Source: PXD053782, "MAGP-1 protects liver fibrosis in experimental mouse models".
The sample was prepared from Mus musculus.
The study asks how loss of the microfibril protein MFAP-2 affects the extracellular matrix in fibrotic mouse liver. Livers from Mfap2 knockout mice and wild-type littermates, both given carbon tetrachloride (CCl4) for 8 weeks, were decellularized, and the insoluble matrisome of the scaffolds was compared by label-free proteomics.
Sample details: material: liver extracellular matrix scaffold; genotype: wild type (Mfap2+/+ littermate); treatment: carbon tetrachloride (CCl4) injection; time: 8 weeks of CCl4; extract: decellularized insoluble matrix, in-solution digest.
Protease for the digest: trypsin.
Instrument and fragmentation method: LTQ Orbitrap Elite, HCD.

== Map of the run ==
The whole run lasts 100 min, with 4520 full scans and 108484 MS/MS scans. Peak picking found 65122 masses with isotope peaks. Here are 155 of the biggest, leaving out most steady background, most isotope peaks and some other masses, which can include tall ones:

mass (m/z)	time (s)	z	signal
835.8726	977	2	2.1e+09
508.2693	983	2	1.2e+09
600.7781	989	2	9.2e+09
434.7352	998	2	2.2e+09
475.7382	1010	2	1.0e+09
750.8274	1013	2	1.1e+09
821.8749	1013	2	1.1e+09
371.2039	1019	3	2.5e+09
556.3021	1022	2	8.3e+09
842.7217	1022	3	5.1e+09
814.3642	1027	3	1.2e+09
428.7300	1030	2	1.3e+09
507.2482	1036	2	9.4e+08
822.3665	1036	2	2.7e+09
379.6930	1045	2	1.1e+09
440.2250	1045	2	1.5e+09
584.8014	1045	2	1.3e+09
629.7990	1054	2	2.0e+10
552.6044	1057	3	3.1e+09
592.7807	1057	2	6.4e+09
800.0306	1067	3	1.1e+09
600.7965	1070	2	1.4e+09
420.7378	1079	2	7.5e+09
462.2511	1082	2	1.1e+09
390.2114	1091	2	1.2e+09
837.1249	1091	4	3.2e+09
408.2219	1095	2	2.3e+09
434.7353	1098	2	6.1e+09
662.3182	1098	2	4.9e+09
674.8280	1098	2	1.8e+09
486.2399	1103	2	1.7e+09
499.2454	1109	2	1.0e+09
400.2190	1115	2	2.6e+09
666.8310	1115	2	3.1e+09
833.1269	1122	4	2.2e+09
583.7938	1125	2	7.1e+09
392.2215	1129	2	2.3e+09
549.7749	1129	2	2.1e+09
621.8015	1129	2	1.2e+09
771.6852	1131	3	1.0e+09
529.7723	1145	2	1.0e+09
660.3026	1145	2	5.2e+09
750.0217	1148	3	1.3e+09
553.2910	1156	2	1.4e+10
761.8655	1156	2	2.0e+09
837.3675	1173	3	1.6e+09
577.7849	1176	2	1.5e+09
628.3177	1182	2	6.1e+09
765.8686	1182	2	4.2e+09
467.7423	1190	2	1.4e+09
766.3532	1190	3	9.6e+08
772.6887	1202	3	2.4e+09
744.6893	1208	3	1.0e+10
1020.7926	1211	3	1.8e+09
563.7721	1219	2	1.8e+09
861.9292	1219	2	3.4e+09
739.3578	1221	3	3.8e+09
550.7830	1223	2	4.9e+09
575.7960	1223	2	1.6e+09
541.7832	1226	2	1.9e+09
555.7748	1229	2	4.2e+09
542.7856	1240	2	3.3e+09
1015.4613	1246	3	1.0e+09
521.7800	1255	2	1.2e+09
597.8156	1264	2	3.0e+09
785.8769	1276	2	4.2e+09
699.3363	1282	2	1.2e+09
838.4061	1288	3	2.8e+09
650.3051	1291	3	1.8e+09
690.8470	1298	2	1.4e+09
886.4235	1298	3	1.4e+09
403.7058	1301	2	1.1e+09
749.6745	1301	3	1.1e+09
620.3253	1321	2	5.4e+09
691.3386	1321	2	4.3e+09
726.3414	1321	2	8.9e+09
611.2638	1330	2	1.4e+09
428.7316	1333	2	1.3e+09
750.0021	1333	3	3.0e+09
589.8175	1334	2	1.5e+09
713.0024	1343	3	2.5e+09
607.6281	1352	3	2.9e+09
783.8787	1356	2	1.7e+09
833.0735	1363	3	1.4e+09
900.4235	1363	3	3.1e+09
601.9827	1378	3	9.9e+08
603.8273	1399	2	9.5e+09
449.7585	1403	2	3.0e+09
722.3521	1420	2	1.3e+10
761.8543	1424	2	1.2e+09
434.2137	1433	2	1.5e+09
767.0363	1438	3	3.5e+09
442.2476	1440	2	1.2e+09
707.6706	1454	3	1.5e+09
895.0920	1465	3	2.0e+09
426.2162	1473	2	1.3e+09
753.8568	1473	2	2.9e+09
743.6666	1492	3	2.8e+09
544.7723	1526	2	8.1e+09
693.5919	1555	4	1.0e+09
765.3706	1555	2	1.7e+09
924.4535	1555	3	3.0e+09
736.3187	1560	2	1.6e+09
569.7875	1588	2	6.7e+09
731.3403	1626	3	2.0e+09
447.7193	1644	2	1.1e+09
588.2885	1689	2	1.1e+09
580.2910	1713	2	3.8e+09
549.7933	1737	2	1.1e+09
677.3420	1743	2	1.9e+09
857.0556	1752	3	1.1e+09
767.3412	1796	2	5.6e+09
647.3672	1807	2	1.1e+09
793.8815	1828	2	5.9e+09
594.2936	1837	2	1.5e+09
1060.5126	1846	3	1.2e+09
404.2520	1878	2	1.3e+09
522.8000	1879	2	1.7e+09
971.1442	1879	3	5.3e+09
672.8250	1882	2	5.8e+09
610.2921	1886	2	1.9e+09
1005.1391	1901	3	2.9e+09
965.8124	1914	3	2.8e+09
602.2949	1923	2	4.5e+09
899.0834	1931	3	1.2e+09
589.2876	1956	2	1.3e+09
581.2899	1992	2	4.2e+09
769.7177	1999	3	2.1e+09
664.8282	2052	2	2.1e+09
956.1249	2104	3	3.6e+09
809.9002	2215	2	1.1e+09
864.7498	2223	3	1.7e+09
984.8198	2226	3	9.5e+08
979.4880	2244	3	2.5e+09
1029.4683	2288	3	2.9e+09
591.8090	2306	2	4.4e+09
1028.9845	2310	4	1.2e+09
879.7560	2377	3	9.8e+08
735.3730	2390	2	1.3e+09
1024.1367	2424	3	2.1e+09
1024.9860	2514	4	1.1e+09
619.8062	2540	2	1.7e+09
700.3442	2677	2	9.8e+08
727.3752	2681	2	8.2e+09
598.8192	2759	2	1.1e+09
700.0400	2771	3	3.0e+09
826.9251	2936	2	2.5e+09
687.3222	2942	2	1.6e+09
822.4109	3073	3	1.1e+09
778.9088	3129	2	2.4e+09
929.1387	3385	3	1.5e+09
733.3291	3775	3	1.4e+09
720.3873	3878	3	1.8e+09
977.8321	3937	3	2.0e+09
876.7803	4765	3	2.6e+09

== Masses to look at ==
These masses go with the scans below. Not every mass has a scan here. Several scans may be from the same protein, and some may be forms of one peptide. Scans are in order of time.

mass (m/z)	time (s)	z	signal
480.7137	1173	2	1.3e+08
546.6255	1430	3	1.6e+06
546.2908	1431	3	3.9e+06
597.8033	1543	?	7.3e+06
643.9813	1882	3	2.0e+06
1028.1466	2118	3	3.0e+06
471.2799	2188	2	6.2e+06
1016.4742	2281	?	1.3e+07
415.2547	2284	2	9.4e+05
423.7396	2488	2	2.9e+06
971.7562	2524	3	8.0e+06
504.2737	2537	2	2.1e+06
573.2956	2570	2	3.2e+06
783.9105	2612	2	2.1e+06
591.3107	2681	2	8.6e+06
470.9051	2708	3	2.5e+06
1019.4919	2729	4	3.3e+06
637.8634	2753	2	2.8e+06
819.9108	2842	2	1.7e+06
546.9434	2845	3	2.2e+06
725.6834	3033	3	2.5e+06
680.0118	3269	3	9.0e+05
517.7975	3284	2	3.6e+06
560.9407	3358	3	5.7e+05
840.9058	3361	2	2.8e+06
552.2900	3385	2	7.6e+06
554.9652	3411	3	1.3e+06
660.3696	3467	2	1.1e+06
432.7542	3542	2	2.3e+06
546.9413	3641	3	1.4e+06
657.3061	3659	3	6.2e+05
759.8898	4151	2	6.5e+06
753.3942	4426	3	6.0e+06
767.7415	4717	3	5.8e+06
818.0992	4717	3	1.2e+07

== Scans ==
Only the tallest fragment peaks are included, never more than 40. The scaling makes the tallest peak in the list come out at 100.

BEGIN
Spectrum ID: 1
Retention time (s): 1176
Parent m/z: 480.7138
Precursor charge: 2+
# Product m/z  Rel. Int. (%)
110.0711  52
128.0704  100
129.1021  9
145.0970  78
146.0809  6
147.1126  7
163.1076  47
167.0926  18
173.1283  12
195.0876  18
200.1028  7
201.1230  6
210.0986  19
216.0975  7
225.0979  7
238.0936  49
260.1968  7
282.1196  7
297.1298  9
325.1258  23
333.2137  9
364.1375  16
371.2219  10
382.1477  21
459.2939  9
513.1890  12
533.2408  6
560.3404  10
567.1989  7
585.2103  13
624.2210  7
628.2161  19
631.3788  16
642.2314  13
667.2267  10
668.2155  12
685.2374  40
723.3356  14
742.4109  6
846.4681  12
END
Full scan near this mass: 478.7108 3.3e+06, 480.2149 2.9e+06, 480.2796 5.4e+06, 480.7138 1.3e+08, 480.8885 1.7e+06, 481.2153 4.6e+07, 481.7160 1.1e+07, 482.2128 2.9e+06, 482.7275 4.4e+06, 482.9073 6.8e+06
Fragment assignments: 147.11 = y1, 333.21 = y3, 513.19 = b4, 628.22 = b5, 129.10 = y1-H2O, 110.07 = Imm-H
Sequence: HQSC(+57.02)DVSK
Confidence: moderate, 80%
Source protein: Myelin transcription factor 1-like protein (Myt1l, P97500), if the peptide is right

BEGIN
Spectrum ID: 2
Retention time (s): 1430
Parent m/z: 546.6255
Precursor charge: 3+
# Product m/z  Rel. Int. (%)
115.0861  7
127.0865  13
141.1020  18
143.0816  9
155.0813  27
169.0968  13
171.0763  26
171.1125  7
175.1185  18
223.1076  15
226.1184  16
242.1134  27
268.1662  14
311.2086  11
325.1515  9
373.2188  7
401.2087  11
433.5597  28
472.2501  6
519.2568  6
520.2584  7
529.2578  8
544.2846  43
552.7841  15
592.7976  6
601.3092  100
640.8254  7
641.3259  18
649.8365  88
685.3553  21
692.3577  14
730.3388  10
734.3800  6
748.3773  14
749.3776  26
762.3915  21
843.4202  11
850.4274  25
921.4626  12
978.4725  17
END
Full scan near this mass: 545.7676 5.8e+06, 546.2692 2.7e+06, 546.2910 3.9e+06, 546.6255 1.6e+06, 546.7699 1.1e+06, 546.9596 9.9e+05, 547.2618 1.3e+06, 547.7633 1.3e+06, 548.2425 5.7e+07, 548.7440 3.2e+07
Fragment assignments: 175.12 = y1, 373.22 = y3, 552.78 = y10 2+, 601.31 = y11 2+, 649.84 = y12 2+, 685.36 = y13 2+, 762.39 = y15 2+, 171.11 = b2, 268.17 = b3, 592.80 = y11-NH3 2+, 640.83 = y12-H2O 2+, 641.33 = y12-NH3 2+, 127.09 = int. GP-CO, 141.10 = int. PA-CO, 155.08 = int. GP, 169.10 = int. PA, 226.12 = int. GPA, 242.11 = int. PGS
Sequence: IGPAPPGSATVC(+57.02)RPTR with an M+1 precursor
Confidence: very high, 99%
Source protein: Insulin receptor substrate 1 (Irs1, P35569)

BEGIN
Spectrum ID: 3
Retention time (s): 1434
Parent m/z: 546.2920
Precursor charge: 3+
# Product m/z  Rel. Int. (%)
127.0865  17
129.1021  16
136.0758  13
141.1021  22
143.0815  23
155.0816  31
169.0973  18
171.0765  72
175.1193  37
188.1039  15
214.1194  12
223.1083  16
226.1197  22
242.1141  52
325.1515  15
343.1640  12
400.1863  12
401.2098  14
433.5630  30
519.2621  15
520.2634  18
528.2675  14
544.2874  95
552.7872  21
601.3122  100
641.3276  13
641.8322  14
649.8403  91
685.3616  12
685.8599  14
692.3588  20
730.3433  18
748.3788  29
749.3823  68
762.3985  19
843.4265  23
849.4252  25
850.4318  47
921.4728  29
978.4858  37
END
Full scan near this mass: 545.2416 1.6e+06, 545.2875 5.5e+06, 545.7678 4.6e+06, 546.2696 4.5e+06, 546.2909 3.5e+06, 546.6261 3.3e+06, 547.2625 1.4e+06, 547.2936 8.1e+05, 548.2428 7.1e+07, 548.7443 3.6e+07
Fragment assignments: 175.12 = y1, 552.79 = y10 2+, 601.31 = y11 2+, 649.84 = y12 2+, 685.36 = y13 2+, 762.40 = y15 2+, 641.33 = y12-NH3 2+, 226.12 = int. GPA, 242.11 = int. PGS, 641.83 = y12-NH3 2+ isotope, 685.86 = y13 2+ isotope
Sequence: IGPAPPGSATVC(+57.02)RPTR
Confidence: high, 90%
Source protein: Insulin receptor substrate 1 (Irs1, P35569)

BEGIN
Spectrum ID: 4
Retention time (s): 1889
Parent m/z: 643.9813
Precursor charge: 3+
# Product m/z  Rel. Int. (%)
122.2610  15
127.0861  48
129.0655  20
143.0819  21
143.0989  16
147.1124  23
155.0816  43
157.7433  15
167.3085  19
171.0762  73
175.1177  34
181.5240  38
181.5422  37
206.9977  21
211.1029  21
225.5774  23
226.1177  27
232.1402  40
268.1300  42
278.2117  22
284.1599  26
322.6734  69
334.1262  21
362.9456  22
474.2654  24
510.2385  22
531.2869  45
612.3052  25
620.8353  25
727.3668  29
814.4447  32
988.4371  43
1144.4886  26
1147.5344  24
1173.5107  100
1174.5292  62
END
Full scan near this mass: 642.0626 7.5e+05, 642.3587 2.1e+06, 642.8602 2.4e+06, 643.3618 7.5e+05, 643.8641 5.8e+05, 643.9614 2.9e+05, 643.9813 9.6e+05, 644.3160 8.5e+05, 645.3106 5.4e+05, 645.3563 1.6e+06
Fragment assignments: -
Sequence: unassigned

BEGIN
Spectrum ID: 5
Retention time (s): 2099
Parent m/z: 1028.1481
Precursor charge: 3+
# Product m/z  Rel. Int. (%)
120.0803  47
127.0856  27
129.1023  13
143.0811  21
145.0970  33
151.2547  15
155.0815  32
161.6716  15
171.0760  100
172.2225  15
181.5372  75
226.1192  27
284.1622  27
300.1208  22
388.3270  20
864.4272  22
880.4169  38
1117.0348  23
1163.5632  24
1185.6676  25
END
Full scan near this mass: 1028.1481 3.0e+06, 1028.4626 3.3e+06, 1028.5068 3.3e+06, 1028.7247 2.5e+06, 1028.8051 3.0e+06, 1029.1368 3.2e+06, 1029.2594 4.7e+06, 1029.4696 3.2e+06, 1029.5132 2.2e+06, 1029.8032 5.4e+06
Fragment assignments: -
Sequence: no peptide assigned

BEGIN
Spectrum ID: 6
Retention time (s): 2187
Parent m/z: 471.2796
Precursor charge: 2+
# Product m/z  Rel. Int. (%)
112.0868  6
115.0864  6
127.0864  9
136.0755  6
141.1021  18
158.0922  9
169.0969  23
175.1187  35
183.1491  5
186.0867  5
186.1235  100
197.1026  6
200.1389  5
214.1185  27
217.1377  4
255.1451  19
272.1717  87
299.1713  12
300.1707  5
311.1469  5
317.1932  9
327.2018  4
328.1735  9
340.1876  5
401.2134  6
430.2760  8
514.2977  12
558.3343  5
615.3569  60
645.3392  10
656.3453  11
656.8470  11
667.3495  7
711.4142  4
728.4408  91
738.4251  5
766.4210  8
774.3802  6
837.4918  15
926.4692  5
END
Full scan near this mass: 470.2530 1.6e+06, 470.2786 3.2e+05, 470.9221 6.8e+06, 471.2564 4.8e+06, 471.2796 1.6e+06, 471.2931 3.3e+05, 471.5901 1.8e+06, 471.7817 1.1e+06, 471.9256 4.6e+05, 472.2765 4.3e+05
Fragment assignments: 175.12 = y1, 317.19 = y3, 430.28 = y4, 558.33 = y5, 615.36 = y6, 728.44 = y7, 214.12 = b2, 327.20 = b3, 158.09 = y1-NH3, 711.41 = y7-NH3, 186.12 = a2, 186.09 = int. GQ, 299.17 = int. LGQ, 112.09 = Imm-R-NH3
Sequence: NVLGQLAAR
Confidence: very high, 99%
Source protein: ATP-dependent RNA helicase DHX58 (Dhx58, Q99J87)
Probably mixed in: VNGRPLEMIEPR (3+), giving 272.17 = y2, 401.21 = y3, 514.30 = y4, 645.34 = y5, 766.42 = b7, 774.38 = y6

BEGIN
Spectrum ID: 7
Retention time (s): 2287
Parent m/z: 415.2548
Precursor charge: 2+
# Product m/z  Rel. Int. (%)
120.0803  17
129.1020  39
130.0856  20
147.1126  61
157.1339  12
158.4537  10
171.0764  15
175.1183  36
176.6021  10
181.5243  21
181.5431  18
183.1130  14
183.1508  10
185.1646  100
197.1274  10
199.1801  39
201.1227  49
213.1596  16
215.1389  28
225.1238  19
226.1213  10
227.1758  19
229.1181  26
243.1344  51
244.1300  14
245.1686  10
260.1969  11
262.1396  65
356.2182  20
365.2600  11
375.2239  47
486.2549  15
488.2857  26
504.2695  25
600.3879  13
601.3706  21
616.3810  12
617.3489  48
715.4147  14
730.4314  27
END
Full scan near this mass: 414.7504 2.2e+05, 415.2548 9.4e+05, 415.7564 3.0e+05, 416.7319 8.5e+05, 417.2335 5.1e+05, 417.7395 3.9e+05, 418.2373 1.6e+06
Fragment assignments: 147.11 = y1, 262.14 = y2, 375.22 = y3, 504.27 = y4, 617.35 = y5, 730.43 = y6, 213.16 = b2, 129.10 = y1-H2O, 130.09 = y1-NH3, 244.13 = y2-H2O, 486.25 = y4-H2O, 185.16 = a2, 199.18 = int. LI-CO, 201.12 = int. LD-CO, 215.14 = int. IE-CO, 225.12 = int. IE-H2O, 227.18 = int. LI, 229.12 = int. LD, 243.13 = int. IE, 356.22 = int. LIE
Sequence: VLIELDK
Confidence: very high, 99%
Source protein: Rho-related GTP-binding protein RhoU (Rhou, Q9EQT3)

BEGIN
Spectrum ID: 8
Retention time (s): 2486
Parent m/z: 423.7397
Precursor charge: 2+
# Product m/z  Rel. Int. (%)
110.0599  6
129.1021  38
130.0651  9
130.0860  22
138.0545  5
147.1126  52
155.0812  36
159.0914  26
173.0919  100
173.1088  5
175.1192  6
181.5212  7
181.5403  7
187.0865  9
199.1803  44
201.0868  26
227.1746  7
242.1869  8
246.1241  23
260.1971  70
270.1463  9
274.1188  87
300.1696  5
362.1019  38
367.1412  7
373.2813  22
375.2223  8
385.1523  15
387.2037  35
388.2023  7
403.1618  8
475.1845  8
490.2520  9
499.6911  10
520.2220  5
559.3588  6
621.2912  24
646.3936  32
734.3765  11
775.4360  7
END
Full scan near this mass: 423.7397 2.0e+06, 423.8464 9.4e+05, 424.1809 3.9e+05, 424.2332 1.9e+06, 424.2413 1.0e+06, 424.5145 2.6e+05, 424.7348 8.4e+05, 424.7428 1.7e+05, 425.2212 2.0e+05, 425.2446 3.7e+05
Fragment assignments: 147.11 = y1, 260.20 = y2, 373.28 = y3, 559.36 = y4, 646.39 = y5, 775.44 = y6, 201.09 = b2, 129.10 = y1-H2O, 130.09 = y1-NH3, 242.19 = y2-H2O, 173.09 = a2, 199.18 = int. LL-CO, 227.17 = int. LL, 246.12 = int. SW-CO, 274.12 = int. SW, 300.17 = int. WL, 385.15 = int. ESW-H2O, 387.20 = int. SWL, 403.16 = int. ESW, 159.09 = Imm-W
Sequence: AESWLLK
Confidence: very high, 99%
Source protein: ATP-dependent RNA helicase DHX58 (Dhx58, Q99J87)

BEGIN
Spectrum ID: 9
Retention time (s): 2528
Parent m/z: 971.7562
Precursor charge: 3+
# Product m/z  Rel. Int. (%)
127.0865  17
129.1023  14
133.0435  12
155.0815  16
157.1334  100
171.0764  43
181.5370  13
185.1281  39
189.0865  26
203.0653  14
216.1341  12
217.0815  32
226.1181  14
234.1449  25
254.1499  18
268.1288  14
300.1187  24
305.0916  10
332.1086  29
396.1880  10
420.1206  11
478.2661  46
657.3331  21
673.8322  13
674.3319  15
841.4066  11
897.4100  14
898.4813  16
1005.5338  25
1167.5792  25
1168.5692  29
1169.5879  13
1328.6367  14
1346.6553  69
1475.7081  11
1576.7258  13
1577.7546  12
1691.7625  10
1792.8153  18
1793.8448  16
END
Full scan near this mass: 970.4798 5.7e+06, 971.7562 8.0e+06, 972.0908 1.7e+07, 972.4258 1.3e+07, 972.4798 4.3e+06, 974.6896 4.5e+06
Fragment assignments: 234.14 = y2, 478.27 = y4, 1005.53 = y8, 1346.66 = y11, 673.83 = y11 2+, 1475.71 = y12, 1576.73 = y13, 1691.76 = y14, 1792.82 = y15, 185.13 = b2, 129.10 = y1-H2O, 216.13 = y2-H2O, 1328.64 = y11-H2O, 254.15 = b3-H2O, 157.13 = a2, 189.09 = int. SE-CO, 203.07 = int. DS, 217.08 = int. SE, 305.09 = int. SGC(+57.02), 332.11 = int. SED, 420.12 = int. DSGC(+57.02), 133.04 = Imm-C(cam), 674.33 = y11 2+ isotope
Sequence: AISEDSGC(+57.02)DSVTDTEPEDERELPFSK
Confidence: high, 90%
Source protein: Phosphoinositide 3-kinase adapter protein 1 (Pik3ap1, Q9EQ32)

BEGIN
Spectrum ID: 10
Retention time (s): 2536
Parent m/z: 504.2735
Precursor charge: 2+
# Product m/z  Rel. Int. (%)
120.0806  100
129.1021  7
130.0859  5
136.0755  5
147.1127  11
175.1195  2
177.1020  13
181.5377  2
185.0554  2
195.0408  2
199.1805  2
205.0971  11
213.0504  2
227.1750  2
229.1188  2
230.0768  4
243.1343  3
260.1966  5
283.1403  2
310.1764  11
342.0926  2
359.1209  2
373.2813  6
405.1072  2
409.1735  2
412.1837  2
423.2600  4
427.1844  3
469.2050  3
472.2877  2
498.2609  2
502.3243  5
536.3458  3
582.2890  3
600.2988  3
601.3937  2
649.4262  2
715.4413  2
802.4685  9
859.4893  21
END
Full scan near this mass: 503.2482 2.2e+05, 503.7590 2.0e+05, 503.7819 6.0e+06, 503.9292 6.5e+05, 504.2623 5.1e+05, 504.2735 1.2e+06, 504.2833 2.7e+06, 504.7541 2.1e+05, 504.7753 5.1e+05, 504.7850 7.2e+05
Fragment assignments: 147.11 = y1, 310.18 = y2, 423.26 = y3, 536.35 = y4, 649.43 = y5, 230.08 = b2, 359.12 = b3, 129.10 = y1-H2O, 130.09 = y1-NH3, 213.05 = b2-NH3, 342.09 = b3-NH3, 136.08 = Imm-Y
Sequence: DNELLIYK
Confidence: very high, 99%
Source protein: Serum amyloid P-component (Apcs, P12246)
Probably mixed in: FGGGSVELLK (2+), giving 205.10 = b2, 260.20 = y2, 373.28 = y3, 502.32 = y4, 601.39 = y5, 802.47 = y8, 859.49 = y9

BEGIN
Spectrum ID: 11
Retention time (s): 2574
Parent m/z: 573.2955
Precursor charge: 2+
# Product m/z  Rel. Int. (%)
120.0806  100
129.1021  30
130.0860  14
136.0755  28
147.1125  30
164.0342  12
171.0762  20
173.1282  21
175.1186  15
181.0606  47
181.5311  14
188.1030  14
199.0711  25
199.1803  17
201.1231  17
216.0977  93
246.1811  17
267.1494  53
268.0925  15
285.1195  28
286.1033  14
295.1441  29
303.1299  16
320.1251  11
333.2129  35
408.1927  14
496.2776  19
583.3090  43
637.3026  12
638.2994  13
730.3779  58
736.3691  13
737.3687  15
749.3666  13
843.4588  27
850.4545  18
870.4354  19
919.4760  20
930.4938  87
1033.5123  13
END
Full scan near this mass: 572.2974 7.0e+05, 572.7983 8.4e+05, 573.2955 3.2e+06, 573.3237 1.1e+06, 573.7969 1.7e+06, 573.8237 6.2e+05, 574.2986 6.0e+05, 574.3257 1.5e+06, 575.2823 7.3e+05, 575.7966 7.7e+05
Fragment assignments: 147.11 = y1, 246.18 = y2, 333.21 = y3, 496.28 = y4, 583.31 = y5, 730.38 = y6, 843.46 = y7, 930.49 = y8, 216.10 = b2, 303.13 = b3, 129.10 = y1-H2O, 130.09 = y1-NH3, 199.07 = b2-NH3, 285.12 = b3-H2O, 286.10 = b3-NH3, 188.10 = a2, 173.13 = int. SL-CO, 201.12 = int. SL, 120.08 = Imm-F, 136.08 = Imm-Y
Sequence: SQSLFSYSVK
Confidence: very high, 99%
Source protein: Serum amyloid P-component (Apcs, P12246)

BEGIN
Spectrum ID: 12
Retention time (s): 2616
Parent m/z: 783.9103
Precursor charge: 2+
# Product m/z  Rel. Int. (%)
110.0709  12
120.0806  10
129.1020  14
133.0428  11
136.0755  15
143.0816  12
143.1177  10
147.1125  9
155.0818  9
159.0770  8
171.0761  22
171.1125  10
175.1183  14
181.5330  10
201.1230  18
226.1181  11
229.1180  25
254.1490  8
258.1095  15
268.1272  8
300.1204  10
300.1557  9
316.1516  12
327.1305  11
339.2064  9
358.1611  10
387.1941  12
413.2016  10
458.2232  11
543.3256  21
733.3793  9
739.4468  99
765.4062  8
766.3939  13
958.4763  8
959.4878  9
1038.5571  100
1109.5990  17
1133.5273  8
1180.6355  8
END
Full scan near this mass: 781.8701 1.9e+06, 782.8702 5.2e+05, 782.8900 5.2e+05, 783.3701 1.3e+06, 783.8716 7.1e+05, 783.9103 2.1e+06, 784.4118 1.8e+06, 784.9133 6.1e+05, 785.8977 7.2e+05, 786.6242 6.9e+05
Fragment assignments: 175.12 = y1, 543.33 = y5, 739.45 = y7, 1038.56 = y10, 1109.60 = y11, 1180.64 = y12, 159.08 = b2, 387.19 = b4, 458.22 = b5, 254.15 = b3-H2O, 143.08 = int. AA, 201.12 = int. SL, 229.12 = int. LD, 258.11 = int. DAA, 300.12 = int. PSD, 300.16 = int. LDA, 316.15 = int. SLD
Sequence: ASLDAAPSDPVPASLR
Confidence: high, 90%
Source protein: Long-chain fatty acid transport protein 5 (Slc27a5, Q4LDG0)

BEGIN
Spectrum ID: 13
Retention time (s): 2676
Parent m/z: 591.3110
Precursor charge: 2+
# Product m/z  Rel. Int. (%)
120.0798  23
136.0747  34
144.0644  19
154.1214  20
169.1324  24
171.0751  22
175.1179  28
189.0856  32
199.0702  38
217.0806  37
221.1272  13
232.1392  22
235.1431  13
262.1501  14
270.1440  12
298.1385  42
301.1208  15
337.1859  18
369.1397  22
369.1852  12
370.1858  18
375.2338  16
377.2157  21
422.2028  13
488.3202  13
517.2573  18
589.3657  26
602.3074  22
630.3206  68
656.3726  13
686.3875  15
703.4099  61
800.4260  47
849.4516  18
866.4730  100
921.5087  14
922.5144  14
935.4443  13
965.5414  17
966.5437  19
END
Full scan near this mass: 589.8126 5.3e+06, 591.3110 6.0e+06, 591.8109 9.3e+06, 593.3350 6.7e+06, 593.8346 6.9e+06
Fragment assignments: 175.12 = y1, 262.15 = y2, 375.23 = y3, 488.32 = y4, 589.37 = y5, 703.41 = y6, 866.47 = y7, 965.54 = y8, 217.08 = b2, 686.39 = y6-NH3, 849.45 = y7-NH3, 199.07 = b2-H2O, 298.14 = b3-H2O, 189.09 = a2, 136.07 = Imm-Y, 966.54 = y8 isotope
Sequence: DTVYNTILSR
Confidence: very high, 99%
Source protein: ATP-dependent RNA helicase DHX58 (Dhx58, Q99J87)

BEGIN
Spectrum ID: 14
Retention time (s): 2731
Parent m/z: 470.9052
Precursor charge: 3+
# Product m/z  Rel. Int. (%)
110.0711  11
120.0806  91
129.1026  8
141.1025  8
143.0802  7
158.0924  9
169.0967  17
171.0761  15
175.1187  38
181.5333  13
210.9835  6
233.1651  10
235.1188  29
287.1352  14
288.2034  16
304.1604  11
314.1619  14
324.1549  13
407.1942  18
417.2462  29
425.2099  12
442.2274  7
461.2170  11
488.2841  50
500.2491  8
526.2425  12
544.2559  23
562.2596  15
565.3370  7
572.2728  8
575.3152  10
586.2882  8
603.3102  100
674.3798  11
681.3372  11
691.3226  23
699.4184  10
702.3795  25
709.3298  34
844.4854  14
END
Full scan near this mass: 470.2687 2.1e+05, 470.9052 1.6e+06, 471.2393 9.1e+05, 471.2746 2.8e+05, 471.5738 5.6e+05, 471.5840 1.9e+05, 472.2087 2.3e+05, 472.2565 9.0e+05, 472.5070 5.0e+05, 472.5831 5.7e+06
Fragment assignments: 175.12 = y1, 304.16 = y2, 417.25 = y3, 488.28 = y4, 603.31 = y5, 702.38 = y6, 235.12 = b2, 461.22 = b4, 562.26 = b5, 709.33 = b6, 158.09 = y1-NH3, 287.14 = y2-NH3, 586.29 = y5-NH3, 314.16 = b3-H2O, 544.26 = b5-H2O, 691.32 = b6-H2O, 681.34 = a6, 324.15 = int. PPE, 572.27 = int. PPETF, 110.07 = Imm-H, 120.08 = Imm-F
Sequence: HPPETFVDALER
Confidence: very high, 99%
Source protein: Long-chain fatty acid transport protein 5 (Slc27a5, Q4LDG0)

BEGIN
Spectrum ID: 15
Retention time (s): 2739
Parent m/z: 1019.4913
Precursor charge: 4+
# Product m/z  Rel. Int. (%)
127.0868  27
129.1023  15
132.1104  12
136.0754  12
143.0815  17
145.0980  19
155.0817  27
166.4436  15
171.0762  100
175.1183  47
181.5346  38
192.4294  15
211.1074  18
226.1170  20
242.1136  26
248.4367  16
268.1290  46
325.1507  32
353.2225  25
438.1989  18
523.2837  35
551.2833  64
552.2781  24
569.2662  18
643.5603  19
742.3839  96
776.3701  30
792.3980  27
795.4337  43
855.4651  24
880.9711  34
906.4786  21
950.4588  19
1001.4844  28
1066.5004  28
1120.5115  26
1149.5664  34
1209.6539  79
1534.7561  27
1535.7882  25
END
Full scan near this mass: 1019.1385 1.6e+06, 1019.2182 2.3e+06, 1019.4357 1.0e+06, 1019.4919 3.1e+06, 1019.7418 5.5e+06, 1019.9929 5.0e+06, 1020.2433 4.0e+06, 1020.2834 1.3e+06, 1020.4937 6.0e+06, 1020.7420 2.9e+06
Fragment assignments: -
Sequence: not identified

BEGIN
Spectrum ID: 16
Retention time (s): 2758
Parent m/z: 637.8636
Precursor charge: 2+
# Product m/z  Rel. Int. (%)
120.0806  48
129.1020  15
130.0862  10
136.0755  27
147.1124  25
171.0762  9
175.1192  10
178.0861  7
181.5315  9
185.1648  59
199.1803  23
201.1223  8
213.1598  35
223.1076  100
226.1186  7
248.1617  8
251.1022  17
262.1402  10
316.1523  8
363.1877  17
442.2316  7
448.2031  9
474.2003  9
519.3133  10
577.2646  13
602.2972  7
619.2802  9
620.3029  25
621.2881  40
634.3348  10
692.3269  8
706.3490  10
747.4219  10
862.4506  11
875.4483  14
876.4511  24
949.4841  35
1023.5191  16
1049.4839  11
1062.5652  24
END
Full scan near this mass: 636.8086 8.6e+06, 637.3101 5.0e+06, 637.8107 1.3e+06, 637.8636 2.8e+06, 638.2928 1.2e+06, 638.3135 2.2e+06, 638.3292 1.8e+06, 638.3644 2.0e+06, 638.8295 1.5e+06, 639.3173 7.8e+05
Fragment assignments: 147.11 = y1, 248.16 = y2, 519.31 = y5, 634.33 = y6, 747.42 = y7, 862.45 = y8, 949.48 = y9, 1062.57 = y10, 213.16 = b2, 129.10 = y1-H2O, 130.09 = y1-NH3, 185.16 = a2, 316.15 = int. ISD
Sequence: VIISDIDGTITK
Confidence: very high, 99%
Source protein: Phosphatidate phosphatase LPIN2 (Lpin2, Q99PI5)

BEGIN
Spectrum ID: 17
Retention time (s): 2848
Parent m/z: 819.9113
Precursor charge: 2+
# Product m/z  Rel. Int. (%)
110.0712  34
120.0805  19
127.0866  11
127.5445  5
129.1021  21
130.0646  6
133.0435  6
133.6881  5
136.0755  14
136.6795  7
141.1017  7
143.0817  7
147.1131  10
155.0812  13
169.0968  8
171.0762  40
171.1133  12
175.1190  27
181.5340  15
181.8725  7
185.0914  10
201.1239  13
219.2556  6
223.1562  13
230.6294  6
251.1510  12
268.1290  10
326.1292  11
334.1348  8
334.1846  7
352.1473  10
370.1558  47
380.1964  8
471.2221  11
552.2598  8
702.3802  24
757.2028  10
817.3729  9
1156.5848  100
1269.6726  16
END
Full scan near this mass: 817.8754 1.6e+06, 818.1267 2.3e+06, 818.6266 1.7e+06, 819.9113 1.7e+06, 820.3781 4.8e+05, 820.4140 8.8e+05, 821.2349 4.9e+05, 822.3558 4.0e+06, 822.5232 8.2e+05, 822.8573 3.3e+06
Fragment assignments: 175.12 = y1, 702.38 = y6, 1156.58 = y10, 1269.67 = y11, 370.16 = b3, 471.22 = y4-NH3, 352.15 = b3-H2O, 185.09 = int. PS, 223.16 = int. HL-CO, 251.15 = int. HL, 110.07 = Imm-H
Sequence: MTHLPELDTLPSER
Confidence: high, 90%
Source protein: SEC24 homolog B, COPII coat complex component (Sec24b, Q80ZX0)

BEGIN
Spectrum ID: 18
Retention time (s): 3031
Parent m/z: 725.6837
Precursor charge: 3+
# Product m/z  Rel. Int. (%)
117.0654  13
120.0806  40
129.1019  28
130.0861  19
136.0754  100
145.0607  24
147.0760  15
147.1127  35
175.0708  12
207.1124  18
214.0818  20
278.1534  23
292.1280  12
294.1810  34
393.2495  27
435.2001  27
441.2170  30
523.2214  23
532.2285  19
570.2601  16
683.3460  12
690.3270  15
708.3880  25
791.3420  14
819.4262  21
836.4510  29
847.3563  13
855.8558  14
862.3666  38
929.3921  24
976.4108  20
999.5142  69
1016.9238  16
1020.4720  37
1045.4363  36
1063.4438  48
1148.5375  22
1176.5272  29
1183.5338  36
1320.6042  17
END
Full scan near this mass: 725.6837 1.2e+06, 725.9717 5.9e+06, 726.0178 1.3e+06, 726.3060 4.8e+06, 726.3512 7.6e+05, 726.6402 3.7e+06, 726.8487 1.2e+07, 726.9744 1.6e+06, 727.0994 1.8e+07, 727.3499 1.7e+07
Fragment assignments: 147.11 = y1, 294.18 = y2, 393.25 = y3, 708.39 = y6, 836.45 = y7, 999.51 = y8, 435.20 = b3, 690.33 = b6, 862.37 = b8, 976.41 = b9, 1063.44 = b10, 532.23 = b10 2+, 1176.53 = b11, 129.10 = y1-H2O, 130.09 = y1-NH3, 819.43 = y7-NH3, 1045.44 = b10-H2O, 523.22 = b10-H2O 2+, 1148.54 = a11, 292.13 = int. YQ, 120.08 = Imm-F, 136.08 = Imm-Y
Sequence: DYRPSAGN(+0.98)NSLYQDTVVFK
Confidence: high, 95%
Source protein: Beta-2-glycoprotein 1 (Apoh, Q01339)

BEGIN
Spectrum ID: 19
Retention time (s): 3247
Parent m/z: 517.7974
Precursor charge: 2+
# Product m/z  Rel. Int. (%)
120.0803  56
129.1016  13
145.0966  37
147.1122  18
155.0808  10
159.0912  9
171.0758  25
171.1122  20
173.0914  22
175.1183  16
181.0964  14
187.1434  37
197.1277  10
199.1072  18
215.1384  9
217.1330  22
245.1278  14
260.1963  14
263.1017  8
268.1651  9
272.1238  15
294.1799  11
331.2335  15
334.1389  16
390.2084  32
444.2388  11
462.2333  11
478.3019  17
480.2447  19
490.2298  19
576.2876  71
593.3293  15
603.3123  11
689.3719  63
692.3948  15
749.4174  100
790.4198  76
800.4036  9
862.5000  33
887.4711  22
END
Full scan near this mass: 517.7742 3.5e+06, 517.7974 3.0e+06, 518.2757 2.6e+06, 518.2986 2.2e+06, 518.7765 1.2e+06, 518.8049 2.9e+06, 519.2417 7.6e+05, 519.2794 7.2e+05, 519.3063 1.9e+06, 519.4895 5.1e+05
Fragment assignments: 147.11 = y1, 260.20 = y2, 331.23 = y3, 478.30 = y4, 593.33 = y5, 692.39 = y6, 749.42 = y7, 862.50 = y8, 173.09 = b2, 129.10 = y1-H2O, 155.08 = b2-H2O, 268.17 = b3-H2O, 145.10 = a2, 272.12 = int. GVD, 334.14 = int. DFA, 120.08 = Imm-F
Sequence: ATIGVDFALK
Confidence: very high, 99%
Source protein: Ras-related protein Rab-32 (Rab32, Q9CZE3) (or a close relative)

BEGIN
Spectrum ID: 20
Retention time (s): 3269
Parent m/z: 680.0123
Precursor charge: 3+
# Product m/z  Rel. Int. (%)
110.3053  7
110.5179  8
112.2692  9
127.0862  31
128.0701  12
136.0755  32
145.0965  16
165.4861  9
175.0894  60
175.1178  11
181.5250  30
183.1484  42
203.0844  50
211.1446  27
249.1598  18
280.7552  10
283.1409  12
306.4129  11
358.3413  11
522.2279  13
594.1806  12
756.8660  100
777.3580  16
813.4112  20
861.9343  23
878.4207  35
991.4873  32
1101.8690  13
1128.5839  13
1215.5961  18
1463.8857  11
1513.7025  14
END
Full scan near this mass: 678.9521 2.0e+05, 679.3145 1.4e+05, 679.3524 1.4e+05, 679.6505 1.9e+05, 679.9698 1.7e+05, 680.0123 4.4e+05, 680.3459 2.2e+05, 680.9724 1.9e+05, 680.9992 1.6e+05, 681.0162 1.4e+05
Fragment assignments: 175.12 = y1, 777.36 = y6, 878.42 = y7, 991.49 = y8, 1215.60 = y10, 756.87 = y13 2+, 813.41 = y14 2+, 861.93 = y15 2+, 203.08 = b2, 175.09 = a2, 183.15 = int. LP-CO, 211.14 = int. LP, 522.23 = int. PEASH
Sequence: AMLPLPEASHLTSC(+57.02)QLNR
Confidence: very high, 99%
Source protein: CST complex subunit CTC1 (Ctc1, Q5SUQ9)

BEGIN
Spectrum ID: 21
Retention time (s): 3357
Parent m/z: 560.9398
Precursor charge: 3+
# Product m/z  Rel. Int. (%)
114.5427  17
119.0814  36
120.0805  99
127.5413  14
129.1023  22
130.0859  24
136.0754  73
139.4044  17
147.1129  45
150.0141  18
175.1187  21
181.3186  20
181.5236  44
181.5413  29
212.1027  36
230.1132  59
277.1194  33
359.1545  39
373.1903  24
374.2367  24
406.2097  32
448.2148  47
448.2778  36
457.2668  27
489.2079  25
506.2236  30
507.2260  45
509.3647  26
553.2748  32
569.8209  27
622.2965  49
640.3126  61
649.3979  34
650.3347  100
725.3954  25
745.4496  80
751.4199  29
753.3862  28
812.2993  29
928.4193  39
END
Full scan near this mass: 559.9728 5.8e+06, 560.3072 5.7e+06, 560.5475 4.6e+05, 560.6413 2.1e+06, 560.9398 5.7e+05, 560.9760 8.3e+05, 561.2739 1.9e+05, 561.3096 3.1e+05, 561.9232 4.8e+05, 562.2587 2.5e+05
Fragment assignments: 147.11 = y1, 406.21 = y4, 650.33 = y6, 928.42 = y8, 553.27 = b5, 640.31 = b6, 753.39 = b7, 129.10 = y1-H2O, 130.09 = y1-NH3, 622.30 = b6-H2O, 725.40 = a7, 373.19 = int. PFAG, 120.08 = Imm-F, 136.08 = Imm-Y
Sequence: DRPPSSIYDPFAGMK
Confidence: high, 90%
Source protein: Phosphoinositide 3-kinase adapter protein 1 (Pik3ap1, Q9EQ32)
Probably mixed in: TQEFILNSPTVTSIK (3+), giving 230.11 = b2, 359.15 = b3, 448.28 = y4, 506.22 = b4, 745.45 = y7

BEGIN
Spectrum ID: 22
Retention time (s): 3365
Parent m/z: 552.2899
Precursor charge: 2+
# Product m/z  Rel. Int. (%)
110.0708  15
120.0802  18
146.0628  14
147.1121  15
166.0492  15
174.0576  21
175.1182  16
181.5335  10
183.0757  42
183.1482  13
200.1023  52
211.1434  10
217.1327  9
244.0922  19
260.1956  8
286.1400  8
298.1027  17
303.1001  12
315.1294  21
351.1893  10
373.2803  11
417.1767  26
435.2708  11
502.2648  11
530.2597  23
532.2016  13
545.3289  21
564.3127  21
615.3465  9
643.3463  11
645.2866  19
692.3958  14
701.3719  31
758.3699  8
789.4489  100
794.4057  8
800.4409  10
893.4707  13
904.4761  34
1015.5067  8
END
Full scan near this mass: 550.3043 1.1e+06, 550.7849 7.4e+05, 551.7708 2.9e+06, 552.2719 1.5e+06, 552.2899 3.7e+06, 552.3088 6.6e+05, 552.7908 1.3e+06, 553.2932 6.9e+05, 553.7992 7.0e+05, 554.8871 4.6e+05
Fragment assignments: 147.11 = y1, 260.20 = y2, 373.28 = y3, 545.33 = y5, 692.40 = y6, 789.45 = y7, 904.48 = y8, 200.10 = b2, 315.13 = b3, 1015.51 = y9-NH3, 183.08 = b2-NH3, 298.10 = b3-NH3, 244.09 = int. QD, 286.14 = int. GDL, 417.18 = int. DPFG, 530.26 = int. PFGDL, 643.35 = int. PFGDLI, 120.08 = Imm-F
Sequence: AQDPFGDLIK
Confidence: very high, 99%
Source protein: ATP-dependent RNA helicase DHX58 (Dhx58, Q99J87)

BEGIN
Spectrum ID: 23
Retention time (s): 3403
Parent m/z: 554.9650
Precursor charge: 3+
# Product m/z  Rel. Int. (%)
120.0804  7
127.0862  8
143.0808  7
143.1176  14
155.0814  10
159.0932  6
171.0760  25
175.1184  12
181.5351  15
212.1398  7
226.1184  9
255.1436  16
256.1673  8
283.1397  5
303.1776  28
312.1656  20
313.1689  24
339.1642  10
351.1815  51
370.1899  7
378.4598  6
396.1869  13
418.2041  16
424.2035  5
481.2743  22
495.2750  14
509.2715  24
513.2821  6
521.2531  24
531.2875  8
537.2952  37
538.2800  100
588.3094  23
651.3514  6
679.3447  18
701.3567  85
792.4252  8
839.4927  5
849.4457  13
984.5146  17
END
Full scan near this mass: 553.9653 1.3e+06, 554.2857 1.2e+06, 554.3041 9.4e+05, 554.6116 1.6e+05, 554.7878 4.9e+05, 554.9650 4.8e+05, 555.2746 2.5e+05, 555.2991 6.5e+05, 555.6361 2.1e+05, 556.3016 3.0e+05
Fragment assignments: 175.12 = y1, 303.18 = y3, 418.20 = y4, 531.29 = y5, 588.31 = y6, 701.36 = y7, 351.18 = y7 2+, 984.51 = y10, 509.27 = b6, 792.43 = b9, 849.45 = b10, 513.28 = y5-H2O, 143.12 = a2, 256.17 = a3, 481.27 = a6, 127.09 = int. GP-CO, 143.08 = int. P(+15.99)G-CO, 155.08 = int. GP, 171.08 = int. P(+15.99)G, 226.12 = int. GPA, 283.14 = int. GPAG, 339.16 = int. P(+15.99)GPA, 396.19 = int. P(+15.99)GPAG
Sequence: GLP(+15.99)GPAGLP(+15.99)GIP(+15.99)GIDGAR
Confidence: moderate, 65%
Source protein: Collagen type V alpha 3 chain (Col5a3, Q9JLI2), if the peptide is right

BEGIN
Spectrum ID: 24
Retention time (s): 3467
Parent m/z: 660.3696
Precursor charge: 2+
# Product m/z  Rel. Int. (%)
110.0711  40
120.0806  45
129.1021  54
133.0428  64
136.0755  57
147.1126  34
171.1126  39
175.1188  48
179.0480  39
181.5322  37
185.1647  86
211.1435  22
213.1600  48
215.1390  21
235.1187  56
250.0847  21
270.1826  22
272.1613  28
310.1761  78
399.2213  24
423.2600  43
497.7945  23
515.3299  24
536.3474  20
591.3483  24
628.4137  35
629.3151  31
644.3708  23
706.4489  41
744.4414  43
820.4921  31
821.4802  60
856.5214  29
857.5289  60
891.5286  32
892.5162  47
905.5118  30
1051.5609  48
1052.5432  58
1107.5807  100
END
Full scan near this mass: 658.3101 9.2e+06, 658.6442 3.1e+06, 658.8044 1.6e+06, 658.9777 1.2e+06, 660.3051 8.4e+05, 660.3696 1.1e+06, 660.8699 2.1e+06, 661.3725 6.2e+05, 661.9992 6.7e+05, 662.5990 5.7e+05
Fragment assignments: 175.12 = y1, 515.33 = y4, 628.41 = y5, 905.51 = y7, 1107.58 = y9, 213.16 = b2, 185.16 = a2, 136.08 = Imm-Y
Sequence: VLSDNYLQVLR
Confidence: very high, 99%
Source protein: Kelch domain-containing protein 7A (Klhdc7a, A2APT9)

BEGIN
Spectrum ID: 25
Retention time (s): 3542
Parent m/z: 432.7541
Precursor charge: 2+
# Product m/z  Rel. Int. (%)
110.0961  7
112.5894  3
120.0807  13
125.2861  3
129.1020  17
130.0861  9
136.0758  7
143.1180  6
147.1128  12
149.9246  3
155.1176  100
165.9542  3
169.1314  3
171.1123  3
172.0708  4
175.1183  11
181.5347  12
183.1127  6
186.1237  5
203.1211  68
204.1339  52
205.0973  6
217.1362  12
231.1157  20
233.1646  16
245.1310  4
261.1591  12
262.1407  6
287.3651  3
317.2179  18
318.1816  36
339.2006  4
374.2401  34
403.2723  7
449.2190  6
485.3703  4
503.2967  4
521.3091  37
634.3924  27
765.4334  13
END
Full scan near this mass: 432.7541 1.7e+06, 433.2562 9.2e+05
Fragment assignments: 147.11 = y1, 204.13 = y2, 317.22 = y3, 374.24 = y4, 521.31 = y5, 261.16 = y5 2+, 634.39 = y6, 765.43 = y7, 231.12 = b2, 129.10 = y1-H2O, 130.09 = y1-NH3, 186.12 = y2-H2O, 203.12 = a2, 143.12 = int. GL-CO, 171.11 = int. GL, 205.10 = int. FG, 217.14 = int. ML-CO, 245.13 = int. ML, 318.18 = int. LFG, 449.22 = int. MLFG, 120.08 = Imm-F
Sequence: VMLFGLGK
Confidence: very high, 99%
Source protein: Cytochrome P450 1A2 (Cyp1a2, P00186)

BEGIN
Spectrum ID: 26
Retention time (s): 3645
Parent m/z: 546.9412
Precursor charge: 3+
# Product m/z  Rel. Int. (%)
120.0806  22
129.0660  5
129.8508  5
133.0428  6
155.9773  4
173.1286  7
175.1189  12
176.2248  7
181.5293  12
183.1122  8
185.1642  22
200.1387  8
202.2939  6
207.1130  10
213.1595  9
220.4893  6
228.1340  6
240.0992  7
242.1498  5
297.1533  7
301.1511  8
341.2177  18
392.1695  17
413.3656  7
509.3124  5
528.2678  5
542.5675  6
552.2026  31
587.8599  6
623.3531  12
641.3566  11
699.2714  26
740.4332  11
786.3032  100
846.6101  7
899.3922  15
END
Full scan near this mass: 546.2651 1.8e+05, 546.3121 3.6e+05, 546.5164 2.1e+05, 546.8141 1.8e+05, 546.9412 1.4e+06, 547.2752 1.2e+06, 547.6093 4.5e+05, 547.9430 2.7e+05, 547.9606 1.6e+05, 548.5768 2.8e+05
Fragment assignments: 175.12 = y1, 392.17 = y3, 552.20 = y4, 699.27 = y5, 786.30 = y6, 899.39 = y7, 213.16 = b2, 341.22 = b3, 641.36 = b6, 740.43 = b7, 509.31 = b5-H2O, 623.35 = b6-H2O, 185.16 = a2, 200.14 = int. QV-CO, 228.13 = int. QV, 242.15 = int. IQ, 301.15 = int. VSN, 120.08 = Imm-F, 133.04 = Imm-C(cam)
Sequence: VIQVSNVLSFC(+57.02)GC(+57.02)R
Confidence: very high, 99%
Source protein: Long-chain fatty acid transport protein 5 (Slc27a5, Q4LDG0)

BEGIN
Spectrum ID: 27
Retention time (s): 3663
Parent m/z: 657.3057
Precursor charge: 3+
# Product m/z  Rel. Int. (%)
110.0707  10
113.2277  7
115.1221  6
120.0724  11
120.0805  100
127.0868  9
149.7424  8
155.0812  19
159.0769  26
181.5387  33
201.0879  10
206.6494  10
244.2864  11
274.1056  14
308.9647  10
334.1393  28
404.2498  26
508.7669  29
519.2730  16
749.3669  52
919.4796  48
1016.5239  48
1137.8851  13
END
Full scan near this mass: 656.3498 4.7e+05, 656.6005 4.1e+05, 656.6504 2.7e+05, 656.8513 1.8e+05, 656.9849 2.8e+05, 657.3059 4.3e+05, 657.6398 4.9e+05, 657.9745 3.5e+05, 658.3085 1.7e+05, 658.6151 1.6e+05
Fragment assignments: 404.25 = y4, 519.27 = y5, 749.37 = y7, 919.48 = y9, 1016.52 = y10, 508.77 = y10 2+, 334.14 = b3, 159.08 = a2, 127.09 = int. PG-CO, 155.08 = int. PG, 201.09 = int. AE, 274.11 = int. SAD, 120.08 = Imm-F
Sequence: DAFAESADFPGITEDSGLK
Confidence: high, 90%
Source protein: Thyroxine-binding globulin (Serpina7, P61939)

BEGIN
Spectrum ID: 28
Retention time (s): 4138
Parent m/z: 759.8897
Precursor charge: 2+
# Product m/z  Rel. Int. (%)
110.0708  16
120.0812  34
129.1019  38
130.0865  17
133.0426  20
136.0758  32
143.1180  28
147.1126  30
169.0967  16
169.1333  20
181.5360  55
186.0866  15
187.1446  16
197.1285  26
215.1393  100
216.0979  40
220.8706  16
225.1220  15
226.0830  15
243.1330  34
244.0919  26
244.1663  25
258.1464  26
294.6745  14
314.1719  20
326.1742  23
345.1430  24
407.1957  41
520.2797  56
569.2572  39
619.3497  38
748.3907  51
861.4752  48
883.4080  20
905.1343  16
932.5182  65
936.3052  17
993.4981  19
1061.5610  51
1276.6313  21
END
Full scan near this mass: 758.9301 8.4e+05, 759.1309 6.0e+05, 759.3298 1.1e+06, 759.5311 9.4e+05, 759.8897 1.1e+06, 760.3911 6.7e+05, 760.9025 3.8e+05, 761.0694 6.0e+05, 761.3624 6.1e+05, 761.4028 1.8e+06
Fragment assignments: 147.11 = y1, 407.20 = y3, 520.28 = y4, 619.35 = y5, 748.39 = y6, 861.48 = y7, 932.52 = y8, 1061.56 = y9, 1276.63 = y11, 243.13 = b2, 129.10 = y1-H2O, 130.09 = y1-NH3, 258.15 = y2-H2O, 225.12 = b2-H2O, 326.17 = b3-H2O, 569.26 = b5-H2O, 883.41 = b8-NH3, 215.14 = a2, 216.10 = int. TN, 226.08 = int. NE-H2O, 244.09 = int. NE, 314.17 = int. EAL, 345.14 = int. TNE
Sequence: ELTNEALEVLMEK
Confidence: very high, 99%
Source protein: ATP-dependent RNA helicase DHX58 (Dhx58, Q99J87)

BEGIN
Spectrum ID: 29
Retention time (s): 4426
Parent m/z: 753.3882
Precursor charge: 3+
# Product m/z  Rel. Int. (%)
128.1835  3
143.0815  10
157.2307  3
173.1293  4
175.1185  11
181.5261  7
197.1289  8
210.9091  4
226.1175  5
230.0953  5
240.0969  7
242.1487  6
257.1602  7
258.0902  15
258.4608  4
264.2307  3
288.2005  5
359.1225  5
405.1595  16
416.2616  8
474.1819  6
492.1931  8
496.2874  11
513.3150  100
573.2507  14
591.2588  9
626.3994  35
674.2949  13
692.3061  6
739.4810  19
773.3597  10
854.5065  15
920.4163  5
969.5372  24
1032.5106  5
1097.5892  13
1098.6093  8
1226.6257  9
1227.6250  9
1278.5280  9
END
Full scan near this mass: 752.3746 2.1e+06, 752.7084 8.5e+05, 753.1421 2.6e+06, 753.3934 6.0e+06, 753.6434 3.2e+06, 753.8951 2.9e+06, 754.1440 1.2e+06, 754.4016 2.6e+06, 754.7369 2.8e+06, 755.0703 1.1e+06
Fragment assignments: 175.12 = y1, 288.20 = y2, 416.26 = y4, 513.32 = y5, 257.16 = y5 2+, 626.40 = y6, 739.48 = y7, 854.51 = y8, 969.54 = y9, 1097.59 = y10, 1226.63 = y11, 143.08 = b2, 242.15 = b3, 1032.51 = b10, 496.29 = y5-NH3, 197.13 = int. VP, 226.12 = int. PGA, 230.10 = int. PC(+57.02)-CO, 258.09 = int. PC(+57.02), 405.16 = int. PC(+57.02)F, 492.19 = int. PC(+57.02)FS, 591.26 = int. PC(+57.02)FSV, 692.31 = int. PC(+57.02)FSVT, 1227.63 = y11 isotope
Sequence: AAVPC(+57.02)FSVTVEQDDILPGALR
Confidence: very high, 99%
Source protein: Ethanolamine kinase 2 (Etnk2, A7MCT6)

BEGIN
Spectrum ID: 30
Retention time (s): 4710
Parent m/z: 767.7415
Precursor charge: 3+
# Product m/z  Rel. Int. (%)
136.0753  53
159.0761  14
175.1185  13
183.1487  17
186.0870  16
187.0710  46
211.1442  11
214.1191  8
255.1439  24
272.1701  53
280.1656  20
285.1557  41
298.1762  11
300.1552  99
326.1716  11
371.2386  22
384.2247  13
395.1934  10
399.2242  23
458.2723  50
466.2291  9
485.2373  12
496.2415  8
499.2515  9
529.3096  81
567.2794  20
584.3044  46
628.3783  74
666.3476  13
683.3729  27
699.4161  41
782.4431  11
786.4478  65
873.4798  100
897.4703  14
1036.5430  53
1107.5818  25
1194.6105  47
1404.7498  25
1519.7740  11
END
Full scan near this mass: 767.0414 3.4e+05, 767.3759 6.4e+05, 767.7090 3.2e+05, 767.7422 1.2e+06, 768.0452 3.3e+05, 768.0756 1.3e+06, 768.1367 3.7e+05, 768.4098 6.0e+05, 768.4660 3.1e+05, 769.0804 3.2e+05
Fragment assignments: 175.12 = y1, 272.17 = y2, 371.24 = y3, 458.27 = y4, 529.31 = y5, 628.38 = y6, 699.42 = y7, 786.45 = y8, 873.48 = y9, 1036.54 = y10, 1107.58 = y11, 1194.61 = y12, 1404.75 = y14, 1519.77 = y15, 187.07 = b2, 300.16 = b3, 399.22 = b4, 584.30 = b6, 683.37 = b7, 782.44 = b8, 897.47 = b9, 255.14 = y2-NH3, 496.24 = b5-NH3, 567.28 = b6-NH3, 666.35 = b7-NH3, 159.08 = a2, 183.15 = int. PL-CO, 186.09 = int. NA, 211.14 = int. PL, 214.12 = int. VN, 280.17 = int. PLS-H2O, 285.16 = int. VNA, 298.18 = int. PLS, 326.17 = int. DPL, 384.22 = int. VNAV, 136.08 = Imm-Y
Sequence: DALVNAVVDPLSAYSSAVASVPR
Confidence: very high, 99%
Source protein: SEC24 homolog B, COPII coat complex component (Sec24b, Q80ZX0)

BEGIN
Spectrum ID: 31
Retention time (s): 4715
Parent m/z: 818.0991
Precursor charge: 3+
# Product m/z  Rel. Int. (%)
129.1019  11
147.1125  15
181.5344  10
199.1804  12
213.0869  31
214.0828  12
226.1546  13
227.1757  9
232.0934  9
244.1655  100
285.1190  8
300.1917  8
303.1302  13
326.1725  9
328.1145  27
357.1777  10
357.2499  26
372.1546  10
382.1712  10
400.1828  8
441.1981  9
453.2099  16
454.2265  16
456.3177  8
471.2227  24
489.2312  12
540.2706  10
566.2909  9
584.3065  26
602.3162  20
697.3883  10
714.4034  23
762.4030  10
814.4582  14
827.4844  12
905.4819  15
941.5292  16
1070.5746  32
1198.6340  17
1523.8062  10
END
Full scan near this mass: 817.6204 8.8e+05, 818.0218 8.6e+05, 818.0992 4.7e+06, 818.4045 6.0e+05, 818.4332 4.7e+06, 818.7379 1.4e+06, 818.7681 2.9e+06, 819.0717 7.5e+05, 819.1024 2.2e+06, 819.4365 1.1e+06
Fragment assignments: 147.11 = y1, 244.17 = y2, 357.25 = y3, 456.32 = y4, 714.40 = y6, 827.48 = y7, 941.53 = y8, 1070.57 = y9, 1198.63 = y10, 1523.81 = y13, 762.40 = y13 2+, 232.09 = b3, 303.13 = b4, 489.23 = b6, 602.32 = b7, 129.10 = y1-H2O, 226.15 = y2-H2O, 214.08 = b3-H2O, 285.12 = b4-H2O, 372.15 = b5-H2O, 471.22 = b6-H2O, 584.31 = b7-H2O, 697.39 = b8-H2O, 199.18 = int. LI-CO, 213.09 = int. DP, 227.18 = int. LI, 300.19 = int. SVL, 326.17 = int. PDL, 328.11 = int. DPD, 357.18 = int. DLQ, 441.20 = int. DPDL, 454.23 = int. PDLQ
Sequence: SSGASVLIVDPDLQENLEEVLPK
Confidence: very high, 99%
Source protein: Long-chain fatty acid transport protein 5 (Slc27a5, Q4LDG0)

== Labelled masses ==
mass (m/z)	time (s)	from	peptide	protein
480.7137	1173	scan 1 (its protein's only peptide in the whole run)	HQSC(+57.02)DVSK (uncertain)	Myt1l, if the peptide is right (rests on one peptide)
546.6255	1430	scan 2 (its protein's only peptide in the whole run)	IGPAPPGSATVC(+57.02)RPTR with an M+1 precursor	Irs1 (rests on one peptide)
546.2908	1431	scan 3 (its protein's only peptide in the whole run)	IGPAPPGSATVC(+57.02)RPTR	Irs1 (rests on one peptide)
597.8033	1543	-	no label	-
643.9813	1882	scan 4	no label	-
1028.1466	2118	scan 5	no label	-
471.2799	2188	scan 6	NVLGQLAAR	Dhx58
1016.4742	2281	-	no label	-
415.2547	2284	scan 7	VLIELDK	Rhou
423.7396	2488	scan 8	AESWLLK	Dhx58
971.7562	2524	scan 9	AISEDSGC(+57.02)DSVTDTEPEDERELPFSK	Pik3ap1
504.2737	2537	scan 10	DNELLIYK	Apcs
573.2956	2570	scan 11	SQSLFSYSVK	Apcs
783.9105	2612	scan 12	ASLDAAPSDPVPASLR	Slc27a5
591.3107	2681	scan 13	DTVYNTILSR	Dhx58
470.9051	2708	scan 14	HPPETFVDALER	Slc27a5
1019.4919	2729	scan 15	no label	-
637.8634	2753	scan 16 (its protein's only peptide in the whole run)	VIISDIDGTITK	Lpin2 (rests on one peptide)
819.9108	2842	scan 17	MTHLPELDTLPSER	Sec24b
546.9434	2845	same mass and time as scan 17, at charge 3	MTHLPELDTLPSER	Sec24b
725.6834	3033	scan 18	DYRPSAGN(+0.98)NSLYQDTVVFK	Apoh
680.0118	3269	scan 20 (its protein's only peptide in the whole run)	AMLPLPEASHLTSC(+57.02)QLNR	Ctc1 (rests on one peptide)
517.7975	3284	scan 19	ATIGVDFALK	Rab32 (or a close relative)
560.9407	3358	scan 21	DRPPSSIYDPFAGMK	Pik3ap1
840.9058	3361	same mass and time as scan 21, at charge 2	DRPPSSIYDPFAGMK	Pik3ap1
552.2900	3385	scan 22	AQDPFGDLIK	Dhx58
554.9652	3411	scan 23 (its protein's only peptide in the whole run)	GLP(+15.99)GPAGLP(+15.99)GIP(+15.99)GIDGAR (uncertain)	Col5a3, if the peptide is right (rests on one peptide)
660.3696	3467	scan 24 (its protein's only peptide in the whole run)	VLSDNYLQVLR	Klhdc7a (rests on one peptide)
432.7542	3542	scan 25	VMLFGLGK	Cyp1a2
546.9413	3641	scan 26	VIQVSNVLSFC(+57.02)GC(+57.02)R	Slc27a5
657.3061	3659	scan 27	DAFAESADFPGITEDSGLK	Serpina7
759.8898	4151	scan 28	ELTNEALEVLMEK	Dhx58
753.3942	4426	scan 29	AAVPC(+57.02)FSVTVEQDDILPGALR	Etnk2
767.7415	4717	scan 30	DALVNAVVDPLSAYSSAVASVPR	Sec24b
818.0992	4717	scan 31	SSGASVLIVDPDLQENLEEVLPK	Slc27a5

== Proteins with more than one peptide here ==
- Scans 6, 8, 13, 22 and 28: 5 peptides of ATP-dependent RNA helicase DHX58 (Dhx58, Q99J87). These scans cover residues 139-148, 225-234, 323-329, 336-344 and 493-505 of its 678 residues.
- Scans 9 and 21: 2 peptides of Phosphoinositide 3-kinase adapter protein 1 (Pik3ap1, Q9EQ32). These scans cover residues 141-166 and 587-601 of its 811 residues.
- Scans 10 and 11: 2 peptides of Serum amyloid P-component (Apcs, P12246). These scans cover residues 66-75 and 78-85 of its 224 residues.
- Scans 12, 14, 26 and 31: 4 peptides of Long-chain fatty acid transport protein 5 (Slc27a5, Q4LDG0). These scans cover residues 110-121, 218-240, 265-280 and 311-324 of its 689 residues.
- Scans 17 and 30: 2 peptides of SEC24 homolog B, COPII coat complex component (Sec24b, Q80ZX0). These scans cover residues 1023-1045 and 1179-1192 of its 1251 residues.